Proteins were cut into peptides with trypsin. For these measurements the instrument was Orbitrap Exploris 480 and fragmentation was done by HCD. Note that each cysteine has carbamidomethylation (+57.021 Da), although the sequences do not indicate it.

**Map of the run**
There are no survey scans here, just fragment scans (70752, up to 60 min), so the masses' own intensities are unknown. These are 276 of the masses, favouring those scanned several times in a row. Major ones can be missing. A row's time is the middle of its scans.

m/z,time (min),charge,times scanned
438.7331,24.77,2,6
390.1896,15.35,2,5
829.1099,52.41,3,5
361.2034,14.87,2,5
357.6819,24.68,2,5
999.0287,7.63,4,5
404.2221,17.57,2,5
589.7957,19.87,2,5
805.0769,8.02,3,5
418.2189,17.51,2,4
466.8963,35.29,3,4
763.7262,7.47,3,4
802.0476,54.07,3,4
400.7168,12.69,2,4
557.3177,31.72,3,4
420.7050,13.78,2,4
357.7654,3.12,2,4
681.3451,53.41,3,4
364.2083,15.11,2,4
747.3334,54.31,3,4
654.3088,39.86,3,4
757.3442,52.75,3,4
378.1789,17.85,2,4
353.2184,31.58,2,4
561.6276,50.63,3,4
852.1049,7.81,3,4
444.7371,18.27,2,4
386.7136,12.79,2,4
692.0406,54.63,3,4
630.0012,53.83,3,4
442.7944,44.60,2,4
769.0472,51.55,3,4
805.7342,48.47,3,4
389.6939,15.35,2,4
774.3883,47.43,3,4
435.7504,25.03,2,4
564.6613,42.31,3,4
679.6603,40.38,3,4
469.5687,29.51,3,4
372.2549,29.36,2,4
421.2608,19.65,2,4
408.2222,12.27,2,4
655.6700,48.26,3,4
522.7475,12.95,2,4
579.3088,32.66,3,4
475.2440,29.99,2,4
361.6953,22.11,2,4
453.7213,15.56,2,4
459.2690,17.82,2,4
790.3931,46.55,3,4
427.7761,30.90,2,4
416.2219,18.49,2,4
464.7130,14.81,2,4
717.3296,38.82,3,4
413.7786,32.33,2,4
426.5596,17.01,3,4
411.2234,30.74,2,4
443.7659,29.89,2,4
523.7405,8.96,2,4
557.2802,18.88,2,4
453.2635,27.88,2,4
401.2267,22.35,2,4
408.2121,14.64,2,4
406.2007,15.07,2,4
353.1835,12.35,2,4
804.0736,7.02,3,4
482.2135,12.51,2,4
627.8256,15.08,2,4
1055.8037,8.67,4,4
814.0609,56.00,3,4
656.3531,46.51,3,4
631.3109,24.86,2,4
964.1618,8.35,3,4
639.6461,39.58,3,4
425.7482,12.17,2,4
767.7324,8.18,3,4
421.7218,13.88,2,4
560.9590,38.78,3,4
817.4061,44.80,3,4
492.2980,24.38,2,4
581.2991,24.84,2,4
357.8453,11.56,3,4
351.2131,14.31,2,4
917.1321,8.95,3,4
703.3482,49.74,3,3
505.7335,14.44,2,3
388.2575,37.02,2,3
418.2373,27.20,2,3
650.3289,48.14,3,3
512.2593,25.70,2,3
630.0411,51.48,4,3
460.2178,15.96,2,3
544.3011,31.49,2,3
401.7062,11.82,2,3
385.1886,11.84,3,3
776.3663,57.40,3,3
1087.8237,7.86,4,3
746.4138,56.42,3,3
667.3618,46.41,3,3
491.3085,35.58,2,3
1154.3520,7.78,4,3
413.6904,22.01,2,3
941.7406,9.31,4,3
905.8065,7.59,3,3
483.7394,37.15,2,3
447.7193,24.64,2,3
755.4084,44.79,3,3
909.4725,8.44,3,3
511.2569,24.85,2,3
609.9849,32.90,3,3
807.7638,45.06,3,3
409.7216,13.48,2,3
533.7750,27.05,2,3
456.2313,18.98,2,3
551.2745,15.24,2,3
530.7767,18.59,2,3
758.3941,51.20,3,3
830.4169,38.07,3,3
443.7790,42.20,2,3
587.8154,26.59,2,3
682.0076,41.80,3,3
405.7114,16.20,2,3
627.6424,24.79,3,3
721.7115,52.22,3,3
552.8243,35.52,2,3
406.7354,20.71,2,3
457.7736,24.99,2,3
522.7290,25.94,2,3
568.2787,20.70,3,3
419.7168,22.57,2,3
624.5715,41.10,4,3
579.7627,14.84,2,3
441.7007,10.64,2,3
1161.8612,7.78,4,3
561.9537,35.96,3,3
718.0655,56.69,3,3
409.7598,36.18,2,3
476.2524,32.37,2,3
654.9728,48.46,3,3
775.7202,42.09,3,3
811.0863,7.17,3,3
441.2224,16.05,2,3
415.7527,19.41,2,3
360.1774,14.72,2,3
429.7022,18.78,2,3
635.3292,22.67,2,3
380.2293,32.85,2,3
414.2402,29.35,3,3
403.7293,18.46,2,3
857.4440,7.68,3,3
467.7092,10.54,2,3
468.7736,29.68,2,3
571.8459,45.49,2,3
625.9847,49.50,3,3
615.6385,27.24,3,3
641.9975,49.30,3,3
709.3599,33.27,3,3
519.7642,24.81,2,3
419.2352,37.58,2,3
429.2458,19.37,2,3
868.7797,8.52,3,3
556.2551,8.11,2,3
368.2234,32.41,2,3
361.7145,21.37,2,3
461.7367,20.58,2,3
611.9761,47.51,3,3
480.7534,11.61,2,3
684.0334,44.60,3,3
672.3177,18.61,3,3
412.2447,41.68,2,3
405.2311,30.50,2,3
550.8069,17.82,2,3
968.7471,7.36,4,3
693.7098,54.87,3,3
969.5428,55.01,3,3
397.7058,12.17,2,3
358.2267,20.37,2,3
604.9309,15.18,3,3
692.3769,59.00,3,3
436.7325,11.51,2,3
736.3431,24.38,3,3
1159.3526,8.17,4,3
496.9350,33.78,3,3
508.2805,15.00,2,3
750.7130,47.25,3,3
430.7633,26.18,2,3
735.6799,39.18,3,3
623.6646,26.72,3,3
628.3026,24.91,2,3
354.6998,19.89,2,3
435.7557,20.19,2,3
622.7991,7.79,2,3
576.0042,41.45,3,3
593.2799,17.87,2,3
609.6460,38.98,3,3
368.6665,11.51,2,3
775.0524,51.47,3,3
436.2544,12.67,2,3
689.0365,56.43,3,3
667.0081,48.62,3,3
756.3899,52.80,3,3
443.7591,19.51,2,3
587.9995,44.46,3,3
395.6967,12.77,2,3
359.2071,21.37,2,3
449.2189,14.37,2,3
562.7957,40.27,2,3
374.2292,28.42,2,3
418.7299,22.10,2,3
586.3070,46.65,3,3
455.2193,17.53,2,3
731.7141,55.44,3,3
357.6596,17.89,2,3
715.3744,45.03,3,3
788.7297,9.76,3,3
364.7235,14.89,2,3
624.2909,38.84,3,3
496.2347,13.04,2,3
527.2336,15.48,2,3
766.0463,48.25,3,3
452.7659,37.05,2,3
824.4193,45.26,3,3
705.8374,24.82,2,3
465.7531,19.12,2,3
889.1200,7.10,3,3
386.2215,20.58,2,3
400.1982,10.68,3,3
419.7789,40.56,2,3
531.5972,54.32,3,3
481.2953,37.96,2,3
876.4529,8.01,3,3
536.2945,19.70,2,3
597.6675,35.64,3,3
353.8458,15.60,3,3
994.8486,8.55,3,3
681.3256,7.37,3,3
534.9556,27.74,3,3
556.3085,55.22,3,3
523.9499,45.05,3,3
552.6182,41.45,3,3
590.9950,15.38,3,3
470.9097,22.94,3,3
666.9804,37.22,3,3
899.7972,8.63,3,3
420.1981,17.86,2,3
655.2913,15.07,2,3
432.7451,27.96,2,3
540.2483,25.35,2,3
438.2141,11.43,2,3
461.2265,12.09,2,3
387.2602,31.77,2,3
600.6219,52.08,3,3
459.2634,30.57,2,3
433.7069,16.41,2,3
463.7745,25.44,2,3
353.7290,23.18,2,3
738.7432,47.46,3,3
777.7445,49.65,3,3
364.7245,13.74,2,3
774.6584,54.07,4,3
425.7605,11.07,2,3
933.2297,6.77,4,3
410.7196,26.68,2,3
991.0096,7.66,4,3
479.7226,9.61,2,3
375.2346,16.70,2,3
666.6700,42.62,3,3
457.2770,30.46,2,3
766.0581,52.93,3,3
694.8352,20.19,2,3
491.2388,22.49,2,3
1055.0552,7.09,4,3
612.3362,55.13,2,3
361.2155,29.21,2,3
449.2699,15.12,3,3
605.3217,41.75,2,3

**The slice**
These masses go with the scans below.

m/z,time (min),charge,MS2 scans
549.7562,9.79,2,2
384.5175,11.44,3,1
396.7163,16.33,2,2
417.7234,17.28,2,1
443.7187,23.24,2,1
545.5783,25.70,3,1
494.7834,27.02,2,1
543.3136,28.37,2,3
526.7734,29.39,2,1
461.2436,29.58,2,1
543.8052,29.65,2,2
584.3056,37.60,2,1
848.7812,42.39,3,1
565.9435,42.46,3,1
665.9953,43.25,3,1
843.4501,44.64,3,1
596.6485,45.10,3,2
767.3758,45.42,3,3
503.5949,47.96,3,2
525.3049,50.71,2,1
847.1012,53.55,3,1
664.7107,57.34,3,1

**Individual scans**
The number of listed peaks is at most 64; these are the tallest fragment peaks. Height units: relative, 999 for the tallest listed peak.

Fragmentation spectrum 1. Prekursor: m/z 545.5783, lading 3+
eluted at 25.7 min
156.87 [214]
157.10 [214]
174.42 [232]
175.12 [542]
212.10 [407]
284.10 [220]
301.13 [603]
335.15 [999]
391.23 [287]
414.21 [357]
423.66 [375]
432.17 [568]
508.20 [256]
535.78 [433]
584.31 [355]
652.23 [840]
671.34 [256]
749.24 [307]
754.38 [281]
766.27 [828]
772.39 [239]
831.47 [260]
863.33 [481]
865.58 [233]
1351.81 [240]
Annotation: 175.12 y1, 335.15 y2, 652.23 y5, 766.27 y6, 863.33 y7, 432.17 y7++, 301.13 b2, 414.21 b3, 584.31 b5, 671.34 b6, 772.39 b7, 749.24 y6-NH3, 423.66 y7-NH3++, 754.38 b7-H2O, 212.10 internal-PN
Putative peptide: YHLGLSTPNSDDCR - 99%

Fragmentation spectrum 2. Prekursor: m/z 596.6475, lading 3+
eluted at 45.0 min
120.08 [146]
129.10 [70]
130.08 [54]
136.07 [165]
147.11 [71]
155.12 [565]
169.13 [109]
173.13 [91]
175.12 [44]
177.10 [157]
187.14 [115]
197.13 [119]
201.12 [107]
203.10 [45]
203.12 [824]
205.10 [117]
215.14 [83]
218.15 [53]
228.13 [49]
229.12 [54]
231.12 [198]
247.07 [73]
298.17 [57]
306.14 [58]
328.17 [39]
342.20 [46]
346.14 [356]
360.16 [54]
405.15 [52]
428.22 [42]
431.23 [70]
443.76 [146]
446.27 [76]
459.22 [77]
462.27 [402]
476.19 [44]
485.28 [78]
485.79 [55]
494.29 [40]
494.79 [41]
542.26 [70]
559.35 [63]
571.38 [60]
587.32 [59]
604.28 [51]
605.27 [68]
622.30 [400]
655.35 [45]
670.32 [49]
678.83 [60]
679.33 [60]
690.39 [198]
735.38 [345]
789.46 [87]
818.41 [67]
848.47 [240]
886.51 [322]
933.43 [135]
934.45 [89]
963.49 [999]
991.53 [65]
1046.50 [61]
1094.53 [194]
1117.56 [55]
Annotation: 147.11 y1, 428.22 y4, 542.26 y5, 655.35 y6, 818.41 y7, 933.43 y8, 1117.56 y10, 215.14 b2, 129.10 y1-H2O, 130.08 y1-NH3, 678.83 y12-NH3++, 197.13 b2-H2O, 298.17 b3-H2O, 187.14 a2, 136.07 Y immonium
Putative peptide: ITTVQQAIDYINSHGK - 90%

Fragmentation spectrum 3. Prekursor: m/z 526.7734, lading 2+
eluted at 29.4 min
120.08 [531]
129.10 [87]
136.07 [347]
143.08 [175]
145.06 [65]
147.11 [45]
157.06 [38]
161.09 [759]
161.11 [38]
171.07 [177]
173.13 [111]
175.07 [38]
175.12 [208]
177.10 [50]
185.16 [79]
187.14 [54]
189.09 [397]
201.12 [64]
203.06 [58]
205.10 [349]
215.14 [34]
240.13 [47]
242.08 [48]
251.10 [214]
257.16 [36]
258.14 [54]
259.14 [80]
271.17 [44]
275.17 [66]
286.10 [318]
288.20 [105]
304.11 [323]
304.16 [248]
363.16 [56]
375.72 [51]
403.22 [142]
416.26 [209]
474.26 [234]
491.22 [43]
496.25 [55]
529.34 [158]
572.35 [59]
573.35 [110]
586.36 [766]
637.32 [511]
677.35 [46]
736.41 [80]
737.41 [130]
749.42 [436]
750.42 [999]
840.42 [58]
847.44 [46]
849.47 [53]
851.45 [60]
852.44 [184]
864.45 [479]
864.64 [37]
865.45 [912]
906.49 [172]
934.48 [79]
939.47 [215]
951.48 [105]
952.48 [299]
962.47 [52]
Annotation: 175.12 y1, 288.20 y2, 416.26 y3, 529.34 y4, 586.36 y5, 749.42 y6, 864.45 y7, 951.48 y8, 189.09 b2, 304.11 b3, 271.17 y2-NH3, 171.07 b2-H2O, 286.10 b3-H2O, 161.09 a2, 175.07 internal-SD-CO, 203.06 internal-SD, 136.07 Y immonium
Putative peptide: TSDYGLQLR - 99%

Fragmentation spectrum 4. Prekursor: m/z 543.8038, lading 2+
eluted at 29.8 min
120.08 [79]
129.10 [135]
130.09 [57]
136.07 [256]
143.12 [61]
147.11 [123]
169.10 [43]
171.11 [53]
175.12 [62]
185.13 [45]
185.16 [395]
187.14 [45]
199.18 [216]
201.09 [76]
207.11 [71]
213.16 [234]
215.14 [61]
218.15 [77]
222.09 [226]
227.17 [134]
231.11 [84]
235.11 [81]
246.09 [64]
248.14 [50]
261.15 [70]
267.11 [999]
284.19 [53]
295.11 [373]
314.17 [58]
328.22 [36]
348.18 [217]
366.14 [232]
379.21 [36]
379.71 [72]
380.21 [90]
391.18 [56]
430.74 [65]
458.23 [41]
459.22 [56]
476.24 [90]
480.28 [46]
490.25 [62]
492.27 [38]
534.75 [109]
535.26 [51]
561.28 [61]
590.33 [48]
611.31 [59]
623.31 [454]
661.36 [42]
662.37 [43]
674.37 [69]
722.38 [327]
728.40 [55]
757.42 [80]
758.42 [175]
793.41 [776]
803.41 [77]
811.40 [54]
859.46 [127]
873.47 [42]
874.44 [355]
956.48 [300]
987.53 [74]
Annotation: 147.11 y1, 391.18 y3, 490.25 y4, 561.28 y5, 674.37 y6, 803.41 y7, 874.44 y8, 987.53 y9, 213.16 b2, 284.19 b3, 129.10 y1-H2O, 130.09 y1-NH3, 185.16 a2
Putative peptide: VLAELAVN[Deamidated]EK - 95%

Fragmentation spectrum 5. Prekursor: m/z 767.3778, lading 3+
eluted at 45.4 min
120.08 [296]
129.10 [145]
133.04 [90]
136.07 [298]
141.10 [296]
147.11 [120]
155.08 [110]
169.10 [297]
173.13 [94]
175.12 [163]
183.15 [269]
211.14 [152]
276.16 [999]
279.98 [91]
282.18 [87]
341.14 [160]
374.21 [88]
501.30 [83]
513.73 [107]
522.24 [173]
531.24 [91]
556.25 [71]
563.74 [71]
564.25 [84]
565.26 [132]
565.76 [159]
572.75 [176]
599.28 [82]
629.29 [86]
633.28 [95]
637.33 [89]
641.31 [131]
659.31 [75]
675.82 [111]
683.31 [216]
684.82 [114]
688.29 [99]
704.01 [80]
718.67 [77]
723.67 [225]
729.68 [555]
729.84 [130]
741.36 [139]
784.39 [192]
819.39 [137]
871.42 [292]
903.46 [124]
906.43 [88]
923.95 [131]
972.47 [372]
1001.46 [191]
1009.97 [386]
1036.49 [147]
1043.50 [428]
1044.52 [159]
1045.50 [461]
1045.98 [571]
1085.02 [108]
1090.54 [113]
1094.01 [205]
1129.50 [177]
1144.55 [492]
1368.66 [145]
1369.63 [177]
Annotation: 175.12 y1, 276.16 y2, 637.33 y5, 784.39 y6, 871.42 y7, 972.47 y8, 1043.50 y9, 1144.55 y10, 641.31 y11++, 1368.66 y12, 684.82 y12++, 741.36 y13++, 923.95 y16++, 1009.97 y18++, 1045.50 y19++, 1094.01 y20++, 729.68 y20+++, 211.14 b2, 282.18 b3, 819.39 b8, 629.29 b12++, 675.82 y12-H2O++, 1001.46 y18-NH3++, 1036.49 y19-H2O++, 1085.02 y20-H2O++, 183.15 a2, 141.10 internal-PA-CO, 169.10 internal-PA, 341.14 internal-PAGD, 120.08 F immonium, 136.07 Y immonium
Putative peptide: IPAGDTYTLSHTATSFVFDTR - 99%

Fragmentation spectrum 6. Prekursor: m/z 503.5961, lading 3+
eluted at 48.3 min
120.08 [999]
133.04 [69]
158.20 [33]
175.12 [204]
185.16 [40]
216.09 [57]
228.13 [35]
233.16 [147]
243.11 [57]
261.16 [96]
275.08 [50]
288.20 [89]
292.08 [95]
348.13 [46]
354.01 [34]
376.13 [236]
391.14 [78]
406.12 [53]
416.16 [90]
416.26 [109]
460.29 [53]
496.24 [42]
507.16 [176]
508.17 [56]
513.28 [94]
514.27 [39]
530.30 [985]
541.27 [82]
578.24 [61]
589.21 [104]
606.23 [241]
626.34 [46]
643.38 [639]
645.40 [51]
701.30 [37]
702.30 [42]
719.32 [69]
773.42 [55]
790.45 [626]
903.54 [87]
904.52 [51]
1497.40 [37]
Annotation: 175.12 y1, 288.20 y2, 416.26 y3, 530.30 y4, 643.38 y5, 790.45 y6, 903.54 y7, 376.13 b3, 507.16 b4, 606.23 b5, 719.32 b6, 513.28 y4-NH3, 773.42 y6-NH3, 589.21 b5-NH3, 701.30 b6-H2O, 702.30 b6-NH3, 348.13 a3, 578.24 a5, 228.13 internal-IN, 233.16 internal-IF-CO, 243.11 internal-NQ, 261.16 internal-IF, 275.08 internal-NC, 292.08 internal-CM, 391.14 internal-CMV, 406.12 internal-NCM, 120.08 F immonium, 133.04 C(cam) immonium
Putative peptide: TNCMVIFINQIR - 99%

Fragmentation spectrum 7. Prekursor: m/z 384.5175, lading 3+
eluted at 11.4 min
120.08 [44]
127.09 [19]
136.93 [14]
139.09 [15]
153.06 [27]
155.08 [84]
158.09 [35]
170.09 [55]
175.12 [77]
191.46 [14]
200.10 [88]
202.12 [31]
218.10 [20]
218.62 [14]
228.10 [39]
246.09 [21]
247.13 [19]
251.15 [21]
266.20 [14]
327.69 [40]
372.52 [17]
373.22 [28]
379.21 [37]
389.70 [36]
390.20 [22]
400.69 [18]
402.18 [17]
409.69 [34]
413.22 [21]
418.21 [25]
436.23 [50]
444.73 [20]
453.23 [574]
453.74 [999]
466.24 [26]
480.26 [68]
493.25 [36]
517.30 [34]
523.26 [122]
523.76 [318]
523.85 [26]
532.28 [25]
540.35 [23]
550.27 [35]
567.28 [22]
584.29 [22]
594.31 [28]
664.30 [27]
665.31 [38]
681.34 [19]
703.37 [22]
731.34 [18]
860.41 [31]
Annotation: 175.12 y1, 480.26 y4, 594.31 y5, 681.34 y6, 389.70 y7++, 418.21 y8++, 453.74 y9++, 246.09 b2, 158.09 y1-NH3, 664.30 y6-NH3, 409.69 y8-NH3++, 444.73 y9-H2O++, 218.10 a2
Putative peptide: NMAGPSNPHAR - 99%

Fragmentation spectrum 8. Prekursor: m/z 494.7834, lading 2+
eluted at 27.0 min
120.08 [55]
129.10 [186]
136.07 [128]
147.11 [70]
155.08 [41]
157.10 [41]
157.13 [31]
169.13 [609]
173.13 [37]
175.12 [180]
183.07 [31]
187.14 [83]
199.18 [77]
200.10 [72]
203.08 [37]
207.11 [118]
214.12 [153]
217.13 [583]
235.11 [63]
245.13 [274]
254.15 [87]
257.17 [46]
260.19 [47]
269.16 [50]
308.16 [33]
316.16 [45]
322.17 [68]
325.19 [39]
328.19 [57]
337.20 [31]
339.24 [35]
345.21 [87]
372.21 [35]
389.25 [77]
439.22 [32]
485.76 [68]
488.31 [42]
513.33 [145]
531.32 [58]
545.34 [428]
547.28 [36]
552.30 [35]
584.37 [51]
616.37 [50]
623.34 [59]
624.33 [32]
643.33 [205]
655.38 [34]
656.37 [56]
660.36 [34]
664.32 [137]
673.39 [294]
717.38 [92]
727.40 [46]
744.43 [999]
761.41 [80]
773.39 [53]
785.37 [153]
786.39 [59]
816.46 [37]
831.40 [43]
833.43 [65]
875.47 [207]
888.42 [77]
Annotation: 175.12 y1, 389.25 y3, 488.31 y4, 545.34 y5, 673.39 y6, 337.20 y6++, 744.43 y7, 875.47 y8, 245.13 b2, 316.16 b3, 655.38 y6-H2O, 656.37 y6-NH3, 328.19 y6-H2O++, 727.40 y7-NH3, 217.13 a2, 129.10 internal-GV-CO, 157.10 internal-GV, 200.10 internal-AQ, 203.08 internal-MA
Putative peptide: LMAQGVTLR - 99%

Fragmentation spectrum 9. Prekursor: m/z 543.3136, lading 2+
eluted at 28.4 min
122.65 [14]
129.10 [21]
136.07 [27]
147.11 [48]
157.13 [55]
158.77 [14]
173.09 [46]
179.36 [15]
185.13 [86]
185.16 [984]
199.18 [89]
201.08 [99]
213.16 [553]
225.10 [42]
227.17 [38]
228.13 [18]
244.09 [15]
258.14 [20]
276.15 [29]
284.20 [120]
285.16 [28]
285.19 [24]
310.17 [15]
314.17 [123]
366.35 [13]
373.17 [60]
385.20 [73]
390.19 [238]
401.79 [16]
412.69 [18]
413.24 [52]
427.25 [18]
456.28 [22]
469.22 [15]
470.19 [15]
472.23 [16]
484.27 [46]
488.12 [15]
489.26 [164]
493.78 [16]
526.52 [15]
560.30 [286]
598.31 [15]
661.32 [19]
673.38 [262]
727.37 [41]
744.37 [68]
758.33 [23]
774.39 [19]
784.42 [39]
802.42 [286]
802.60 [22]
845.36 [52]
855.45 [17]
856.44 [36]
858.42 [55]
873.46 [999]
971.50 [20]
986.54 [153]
Compared with scan 4, this peptide measures about 0.98 Da lighter. The peaks in common include that scan's b2, b3 and y1. Shifted by that mass: that scan's y3 to 390.19, y4 to 489.26, y5 to 560.30, y6 to 673.38, y7 to 802.42.
Annotation: 147.11 y1, 276.15 y2, 390.19 y3, 489.26 y4, 560.30 y5, 673.38 y6, 802.42 y7, 873.46 y8, 986.54 y9, 493.78 y9++, 213.16 b2, 284.20 b3, 413.24 b4, 129.10 y1-H2O, 258.14 y2-H2O, 373.17 y3-NH3, 472.23 y4-NH3, 784.42 y7-H2O, 855.45 y8-H2O, 856.44 y8-NH3, 185.16 a2, 157.13 internal-LA-CO, 173.09 internal-AE-CO, 185.13 internal-LA, 201.08 internal-AE, 244.09 internal-NE, 285.16 internal-AVN, 314.17 internal-LAE, 427.25 internal-LAEL
Putative peptide: VLAELAVNEK - 99%

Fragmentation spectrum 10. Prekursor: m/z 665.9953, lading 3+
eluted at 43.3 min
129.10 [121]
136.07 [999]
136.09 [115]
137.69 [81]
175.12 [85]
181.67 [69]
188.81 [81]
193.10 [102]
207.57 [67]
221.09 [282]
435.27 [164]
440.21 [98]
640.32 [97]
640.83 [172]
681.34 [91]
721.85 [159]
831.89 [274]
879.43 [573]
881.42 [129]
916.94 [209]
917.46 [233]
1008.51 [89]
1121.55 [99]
Annotation: 175.12 y1, 435.27 y3, 681.34 y5, 879.43 y7, 440.21 y7++, 1121.55 y9, 640.32 y11++, 721.85 y12++, 831.89 y14++, 916.94 y16++, 221.09 b2, 193.10 a2, 136.07 Y immonium
Putative peptide: YGLGYYSANKPTMDLFR - 99%

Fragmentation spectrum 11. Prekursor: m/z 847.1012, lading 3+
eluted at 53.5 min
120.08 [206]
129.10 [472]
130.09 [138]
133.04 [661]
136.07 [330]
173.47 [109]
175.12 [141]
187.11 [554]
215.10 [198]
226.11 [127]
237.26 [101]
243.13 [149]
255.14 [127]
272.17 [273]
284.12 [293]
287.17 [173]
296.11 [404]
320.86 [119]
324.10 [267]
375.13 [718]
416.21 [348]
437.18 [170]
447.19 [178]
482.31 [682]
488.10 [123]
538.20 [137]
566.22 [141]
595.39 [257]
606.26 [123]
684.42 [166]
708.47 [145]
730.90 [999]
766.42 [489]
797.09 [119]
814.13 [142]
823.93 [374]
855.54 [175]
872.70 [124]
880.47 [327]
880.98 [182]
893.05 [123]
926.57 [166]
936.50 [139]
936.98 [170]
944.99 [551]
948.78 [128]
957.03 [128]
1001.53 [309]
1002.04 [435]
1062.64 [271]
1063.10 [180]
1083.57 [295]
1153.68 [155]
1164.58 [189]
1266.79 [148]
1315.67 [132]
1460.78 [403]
Annotation: 175.12 y1, 272.17 y2, 482.31 y4, 595.39 y5, 708.47 y6, 855.54 y7, 926.57 y8, 1460.78 y13, 730.90 y13++, 766.42 y14++, 823.93 y15++, 880.47 y16++, 944.99 y17++, 1001.53 y18++, 215.10 b2, 375.13 b3, 538.20 b4, 255.14 y2-NH3, 187.11 a2, 243.13 internal-LE, 284.12 internal-DAP, 296.11 internal-CY-CO, 324.10 internal-CY, 437.18 internal-CYL, 566.22 internal-CYLE, 606.26 internal-PQGHDA, 120.08 F immonium, 133.04 C(cam) immonium, 136.07 Y immonium, 1002.04 y18++ isotope
Putative peptide: DVCYLEIDAPQGHDAFLIPIPR - 90%

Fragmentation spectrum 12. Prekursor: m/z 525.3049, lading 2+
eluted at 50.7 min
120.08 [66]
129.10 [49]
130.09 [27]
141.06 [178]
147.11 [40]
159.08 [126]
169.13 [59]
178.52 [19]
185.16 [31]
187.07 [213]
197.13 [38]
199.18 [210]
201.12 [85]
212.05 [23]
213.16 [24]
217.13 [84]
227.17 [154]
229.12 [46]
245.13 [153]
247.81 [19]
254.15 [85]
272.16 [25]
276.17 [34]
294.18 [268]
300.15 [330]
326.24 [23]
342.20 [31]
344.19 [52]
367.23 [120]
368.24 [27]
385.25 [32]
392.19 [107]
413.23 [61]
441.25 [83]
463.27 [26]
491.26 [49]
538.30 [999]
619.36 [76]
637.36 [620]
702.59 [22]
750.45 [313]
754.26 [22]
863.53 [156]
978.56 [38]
Annotation: 147.11 y1, 294.18 y2, 441.25 y3, 538.30 y4, 637.36 y5, 750.45 y6, 863.53 y7, 978.56 y8, 187.07 b2, 300.15 b3, 413.23 b4, 129.10 y1-H2O, 130.09 y1-NH3, 276.17 y2-H2O, 159.08 a2, 272.16 a3, 169.13 internal-VP-CO, 185.16 internal-IV-CO, 197.13 internal-VP, 199.18 internal-LI-CO, 201.12 internal-DL-CO, 213.16 internal-IV, 217.13 internal-PF-CO, 227.17 internal-LI, 229.12 internal-DL, 245.13 internal-PF, 326.24 internal-LIV, 344.19 internal-VPF, 392.19 internal-PFF, 491.26 internal-VPFF, 120.08 F immonium
Putative peptide: ADLIVPFFK - 99%

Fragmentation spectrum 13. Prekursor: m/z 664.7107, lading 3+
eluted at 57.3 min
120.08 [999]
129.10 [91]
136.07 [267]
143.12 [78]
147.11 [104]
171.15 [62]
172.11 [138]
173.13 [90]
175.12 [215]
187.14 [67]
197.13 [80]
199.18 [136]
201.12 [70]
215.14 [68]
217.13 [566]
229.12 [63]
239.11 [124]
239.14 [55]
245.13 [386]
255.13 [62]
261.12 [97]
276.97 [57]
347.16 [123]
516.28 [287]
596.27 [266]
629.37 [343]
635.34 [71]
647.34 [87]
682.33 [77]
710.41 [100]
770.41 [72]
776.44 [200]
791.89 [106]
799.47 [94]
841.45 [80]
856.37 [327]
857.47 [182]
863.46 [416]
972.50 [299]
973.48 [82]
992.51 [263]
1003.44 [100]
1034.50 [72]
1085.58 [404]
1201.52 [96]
Annotation: no ion series assigned
Putative peptide: not identified

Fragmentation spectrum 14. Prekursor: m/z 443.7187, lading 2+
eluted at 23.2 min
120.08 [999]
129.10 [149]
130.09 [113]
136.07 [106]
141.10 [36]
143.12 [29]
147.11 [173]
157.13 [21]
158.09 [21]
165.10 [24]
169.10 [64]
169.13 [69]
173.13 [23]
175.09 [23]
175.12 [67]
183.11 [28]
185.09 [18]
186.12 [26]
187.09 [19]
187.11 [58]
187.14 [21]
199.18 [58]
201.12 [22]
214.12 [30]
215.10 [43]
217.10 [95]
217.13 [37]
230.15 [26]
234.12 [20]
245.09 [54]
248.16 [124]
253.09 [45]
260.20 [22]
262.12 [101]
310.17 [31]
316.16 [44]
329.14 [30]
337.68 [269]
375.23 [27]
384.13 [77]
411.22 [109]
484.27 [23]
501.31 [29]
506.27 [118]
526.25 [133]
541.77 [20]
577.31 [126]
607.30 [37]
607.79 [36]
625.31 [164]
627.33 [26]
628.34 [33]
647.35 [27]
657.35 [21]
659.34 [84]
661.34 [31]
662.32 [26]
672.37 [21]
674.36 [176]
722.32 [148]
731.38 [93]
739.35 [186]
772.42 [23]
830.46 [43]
Annotation: 147.11 y1, 248.16 y2, 411.22 y3, 526.25 y4, 625.31 y5, 739.35 y6, 262.12 b2, 129.10 y1-H2O, 130.09 y1-NH3, 230.15 y2-H2O, 607.30 y5-H2O, 722.32 y6-NH3, 245.09 b2-NH3, 234.12 a2, 186.12 internal-NV-CO, 187.11 internal-VD-CO, 214.12 internal-NV, 215.10 internal-VD, 329.14 internal-NVD, 120.08 F immonium, 136.07 Y immonium
Putative peptide: FNVDYTK - 99%

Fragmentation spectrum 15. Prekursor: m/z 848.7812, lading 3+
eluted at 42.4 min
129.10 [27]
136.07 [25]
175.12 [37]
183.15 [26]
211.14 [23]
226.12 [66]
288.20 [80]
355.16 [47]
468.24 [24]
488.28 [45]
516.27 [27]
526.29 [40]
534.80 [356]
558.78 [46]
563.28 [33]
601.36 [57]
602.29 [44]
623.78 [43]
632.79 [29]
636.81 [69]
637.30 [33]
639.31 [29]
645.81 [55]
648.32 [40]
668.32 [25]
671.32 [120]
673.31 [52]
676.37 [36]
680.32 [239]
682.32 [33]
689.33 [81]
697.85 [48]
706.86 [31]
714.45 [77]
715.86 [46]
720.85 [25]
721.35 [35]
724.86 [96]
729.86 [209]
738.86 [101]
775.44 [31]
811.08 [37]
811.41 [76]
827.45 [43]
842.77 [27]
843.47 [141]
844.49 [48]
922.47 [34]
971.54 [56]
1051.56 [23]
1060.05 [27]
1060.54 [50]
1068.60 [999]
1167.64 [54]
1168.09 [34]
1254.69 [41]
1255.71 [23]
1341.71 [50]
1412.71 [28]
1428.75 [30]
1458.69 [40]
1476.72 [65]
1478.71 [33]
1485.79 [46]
Annotation: no ion series assigned
Putative peptide: unassigned

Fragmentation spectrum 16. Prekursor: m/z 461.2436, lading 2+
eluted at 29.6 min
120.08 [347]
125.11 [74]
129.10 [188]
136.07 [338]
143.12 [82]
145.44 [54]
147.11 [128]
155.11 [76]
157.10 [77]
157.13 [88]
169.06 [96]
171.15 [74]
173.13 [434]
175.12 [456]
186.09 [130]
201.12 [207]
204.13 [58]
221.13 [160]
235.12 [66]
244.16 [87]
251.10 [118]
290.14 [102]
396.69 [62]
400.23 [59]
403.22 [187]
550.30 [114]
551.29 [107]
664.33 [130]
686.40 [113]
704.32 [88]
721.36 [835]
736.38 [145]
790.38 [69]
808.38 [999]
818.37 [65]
Annotation: 175.12 y1, 290.14 y2, 403.22 y3, 550.30 y4, 664.33 y5, 721.36 y6, 808.38 y7, 201.12 b2, 704.32 y6-NH3, 790.38 y7-H2O, 173.13 a2, 120.08 F immonium
Putative peptide: LSGNFLDR - 99%

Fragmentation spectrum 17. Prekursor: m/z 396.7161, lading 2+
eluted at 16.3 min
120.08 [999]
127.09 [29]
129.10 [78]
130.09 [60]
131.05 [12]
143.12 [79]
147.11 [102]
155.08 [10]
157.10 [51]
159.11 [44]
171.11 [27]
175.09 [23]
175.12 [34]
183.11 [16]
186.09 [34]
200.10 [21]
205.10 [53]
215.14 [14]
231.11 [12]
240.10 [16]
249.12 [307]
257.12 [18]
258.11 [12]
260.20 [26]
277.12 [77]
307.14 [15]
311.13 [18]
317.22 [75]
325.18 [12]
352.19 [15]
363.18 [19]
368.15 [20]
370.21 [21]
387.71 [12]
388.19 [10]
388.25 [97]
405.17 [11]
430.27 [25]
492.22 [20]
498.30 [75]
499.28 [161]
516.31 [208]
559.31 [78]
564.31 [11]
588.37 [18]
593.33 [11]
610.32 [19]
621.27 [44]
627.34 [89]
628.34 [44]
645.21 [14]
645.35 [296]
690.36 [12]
Annotation: 147.11 y1, 260.20 y2, 317.22 y3, 388.25 y4, 516.31 y5, 645.35 y6, 277.12 b2, 405.17 b3, 129.10 y1-H2O, 130.09 y1-NH3, 499.28 y5-NH3, 627.34 y6-H2O, 249.12 a2, 387.71 p-H2O++, 388.19 p-NH3++, 143.12 internal-GL-CO, 171.11 internal-GL, 200.10 internal-QA, 240.10 internal-EQ-H2O, 257.12 internal-QAG, 258.11 internal-EQ, 370.21 internal-QAGL, 120.08 F immonium
Putative peptide: FEQAGLK - 99%

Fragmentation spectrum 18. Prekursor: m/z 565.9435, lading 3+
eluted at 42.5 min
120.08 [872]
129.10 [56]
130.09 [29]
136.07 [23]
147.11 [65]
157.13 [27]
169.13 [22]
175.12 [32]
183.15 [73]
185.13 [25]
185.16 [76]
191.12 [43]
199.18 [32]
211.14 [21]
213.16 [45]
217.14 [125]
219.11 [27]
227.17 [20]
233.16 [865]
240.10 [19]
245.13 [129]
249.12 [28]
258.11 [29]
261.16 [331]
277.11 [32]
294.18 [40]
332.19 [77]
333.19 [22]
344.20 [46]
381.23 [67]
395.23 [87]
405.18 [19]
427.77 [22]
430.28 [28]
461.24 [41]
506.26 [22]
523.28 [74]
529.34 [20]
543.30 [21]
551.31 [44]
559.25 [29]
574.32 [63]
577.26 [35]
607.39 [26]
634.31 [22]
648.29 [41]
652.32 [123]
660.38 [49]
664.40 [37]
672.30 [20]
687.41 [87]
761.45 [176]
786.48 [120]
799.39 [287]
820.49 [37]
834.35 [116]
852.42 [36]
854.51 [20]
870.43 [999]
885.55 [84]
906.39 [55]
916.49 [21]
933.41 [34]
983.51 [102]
Annotation: no ion series assigned
Putative peptide: unidentified

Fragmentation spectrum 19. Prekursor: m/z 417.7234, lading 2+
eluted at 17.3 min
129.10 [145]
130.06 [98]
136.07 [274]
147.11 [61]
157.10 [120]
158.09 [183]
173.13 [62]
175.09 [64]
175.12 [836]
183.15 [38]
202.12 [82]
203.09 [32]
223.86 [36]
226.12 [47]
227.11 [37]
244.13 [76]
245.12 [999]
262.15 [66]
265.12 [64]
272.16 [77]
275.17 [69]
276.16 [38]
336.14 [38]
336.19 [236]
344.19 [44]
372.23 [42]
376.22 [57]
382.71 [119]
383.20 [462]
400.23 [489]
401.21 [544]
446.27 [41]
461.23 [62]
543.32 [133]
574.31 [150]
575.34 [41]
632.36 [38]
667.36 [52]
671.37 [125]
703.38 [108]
Annotation: no ion series assigned
Putative peptide: none found

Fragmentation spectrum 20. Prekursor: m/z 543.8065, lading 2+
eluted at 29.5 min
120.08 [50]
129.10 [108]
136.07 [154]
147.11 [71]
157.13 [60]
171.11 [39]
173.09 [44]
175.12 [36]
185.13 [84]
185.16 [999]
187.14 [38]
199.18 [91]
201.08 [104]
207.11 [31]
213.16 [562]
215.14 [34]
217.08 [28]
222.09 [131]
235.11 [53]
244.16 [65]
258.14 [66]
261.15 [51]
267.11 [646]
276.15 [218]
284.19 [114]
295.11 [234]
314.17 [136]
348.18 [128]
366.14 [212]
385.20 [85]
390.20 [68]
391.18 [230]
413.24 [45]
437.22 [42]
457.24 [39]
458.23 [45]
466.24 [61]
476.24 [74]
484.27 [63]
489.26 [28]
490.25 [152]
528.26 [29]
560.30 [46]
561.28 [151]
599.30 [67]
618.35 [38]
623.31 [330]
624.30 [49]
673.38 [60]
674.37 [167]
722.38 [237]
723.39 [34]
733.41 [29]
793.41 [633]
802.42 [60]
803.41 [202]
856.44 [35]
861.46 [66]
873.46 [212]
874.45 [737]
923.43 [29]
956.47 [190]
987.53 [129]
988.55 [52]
Same precursor as scan 4 and at about the same time. Recurring here: that scan's y1, y3, y4, y5, y6, y7, y8 and y9.
Annotation: 147.11 y1, 276.15 y2, 391.18 y3, 490.25 y4, 561.28 y5, 674.37 y6, 803.41 y7, 874.45 y8, 987.53 y9, 213.16 b2, 284.19 b3, 413.24 b4, 129.10 y1-H2O, 258.14 y2-H2O, 856.44 y8-H2O, 185.16 a2, 157.13 internal-LA-CO, 171.11 internal-AV, 173.09 internal-AE-CO, 185.13 internal-LA, 201.08 internal-AE, 314.17 internal-LAE
Putative peptide: VLAELAVN[Deamidated]EK - 99%

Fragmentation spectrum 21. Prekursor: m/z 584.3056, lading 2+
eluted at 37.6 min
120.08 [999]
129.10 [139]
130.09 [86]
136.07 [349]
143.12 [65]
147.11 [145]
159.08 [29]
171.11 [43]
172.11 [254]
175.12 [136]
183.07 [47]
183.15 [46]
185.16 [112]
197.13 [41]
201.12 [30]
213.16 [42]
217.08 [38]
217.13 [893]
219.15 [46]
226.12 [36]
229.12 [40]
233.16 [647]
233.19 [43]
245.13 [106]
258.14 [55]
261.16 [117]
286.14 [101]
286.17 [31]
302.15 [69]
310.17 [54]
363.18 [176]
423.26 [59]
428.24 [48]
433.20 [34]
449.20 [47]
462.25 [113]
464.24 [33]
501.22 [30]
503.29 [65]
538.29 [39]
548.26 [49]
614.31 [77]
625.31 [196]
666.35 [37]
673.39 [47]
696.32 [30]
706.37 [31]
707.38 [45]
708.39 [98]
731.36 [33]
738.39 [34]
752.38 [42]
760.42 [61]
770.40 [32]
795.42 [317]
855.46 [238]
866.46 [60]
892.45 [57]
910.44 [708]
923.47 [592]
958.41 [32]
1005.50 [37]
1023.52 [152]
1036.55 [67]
Annotation: 147.11 y1, 310.17 y2, 423.26 y3, 538.29 y4, 708.39 y6, 795.42 y7, 866.46 y8, 923.47 y9, 462.25 y9++, 1036.55 y10, 245.13 b2, 302.15 b3, 129.10 y1-H2O, 130.09 y1-NH3, 217.13 a2, 258.14 internal-SGL, 286.14 internal-GLD, 136.07 Y immonium
Putative peptide: MIGASGLDLYK - 99%

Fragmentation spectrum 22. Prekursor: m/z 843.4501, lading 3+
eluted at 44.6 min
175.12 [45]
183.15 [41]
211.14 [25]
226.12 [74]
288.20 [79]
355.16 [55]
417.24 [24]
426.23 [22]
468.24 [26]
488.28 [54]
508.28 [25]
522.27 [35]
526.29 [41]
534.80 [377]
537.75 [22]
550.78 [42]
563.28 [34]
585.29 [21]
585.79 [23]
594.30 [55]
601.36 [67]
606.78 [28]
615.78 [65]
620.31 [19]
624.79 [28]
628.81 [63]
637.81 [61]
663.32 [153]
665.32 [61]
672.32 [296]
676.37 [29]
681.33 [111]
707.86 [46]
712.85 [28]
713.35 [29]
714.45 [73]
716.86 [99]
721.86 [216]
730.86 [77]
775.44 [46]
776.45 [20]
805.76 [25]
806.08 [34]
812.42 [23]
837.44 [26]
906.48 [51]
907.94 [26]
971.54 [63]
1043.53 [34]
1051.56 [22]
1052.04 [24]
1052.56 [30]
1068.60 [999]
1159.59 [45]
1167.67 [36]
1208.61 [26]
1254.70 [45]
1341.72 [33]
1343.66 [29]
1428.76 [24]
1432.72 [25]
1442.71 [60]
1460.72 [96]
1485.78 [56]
Annotation: no ion series assigned
Putative peptide: no reliable match

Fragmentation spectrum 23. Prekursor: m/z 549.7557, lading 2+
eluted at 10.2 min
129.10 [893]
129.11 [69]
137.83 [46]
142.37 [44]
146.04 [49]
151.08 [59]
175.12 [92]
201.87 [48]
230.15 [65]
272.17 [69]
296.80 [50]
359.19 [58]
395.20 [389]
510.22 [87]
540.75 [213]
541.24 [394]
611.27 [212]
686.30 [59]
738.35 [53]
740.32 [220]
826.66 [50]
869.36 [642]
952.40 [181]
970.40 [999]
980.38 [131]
Annotation: 175.12 y1, 395.20 y3, 510.22 y4, 611.27 y5, 740.32 y6, 869.36 y7, 970.40 y8, 230.15 b2, 359.19 b3, 952.40 y8-H2O, 540.75 p-H2O++, 541.24 p-NH3++, 129.11 R immonium
Putative peptide: KTEETDGYR - 99%

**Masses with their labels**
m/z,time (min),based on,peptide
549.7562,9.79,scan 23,KTEETDGYR
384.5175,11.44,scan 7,NMAGPSNPHAR
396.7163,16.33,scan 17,FEQAGLK
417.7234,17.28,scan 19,not assigned
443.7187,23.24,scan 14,FNVDYTK
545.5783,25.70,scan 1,YHLGLSTPNSDDCR
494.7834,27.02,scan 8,LMAQGVTLR
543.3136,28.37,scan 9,VLAELAVNEK
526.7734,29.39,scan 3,TSDYGLQLR
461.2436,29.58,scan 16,LSGNFLDR
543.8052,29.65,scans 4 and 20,VLAELAVN[Deamidated]EK
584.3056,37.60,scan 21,MIGASGLDLYK
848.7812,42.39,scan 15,not assigned
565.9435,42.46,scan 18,not assigned
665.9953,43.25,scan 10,YGLGYYSANKPTMDLFR
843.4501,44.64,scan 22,not assigned
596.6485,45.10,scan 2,ITTVQQAIDYINSHGK
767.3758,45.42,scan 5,IPAGDTYTLSHTATSFVFDTR
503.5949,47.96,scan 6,TNCMVIFINQIR
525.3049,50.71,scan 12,ADLIVPFFK
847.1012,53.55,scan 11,DVCYLEIDAPQGHDAFLIPIPR
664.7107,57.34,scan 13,not assigned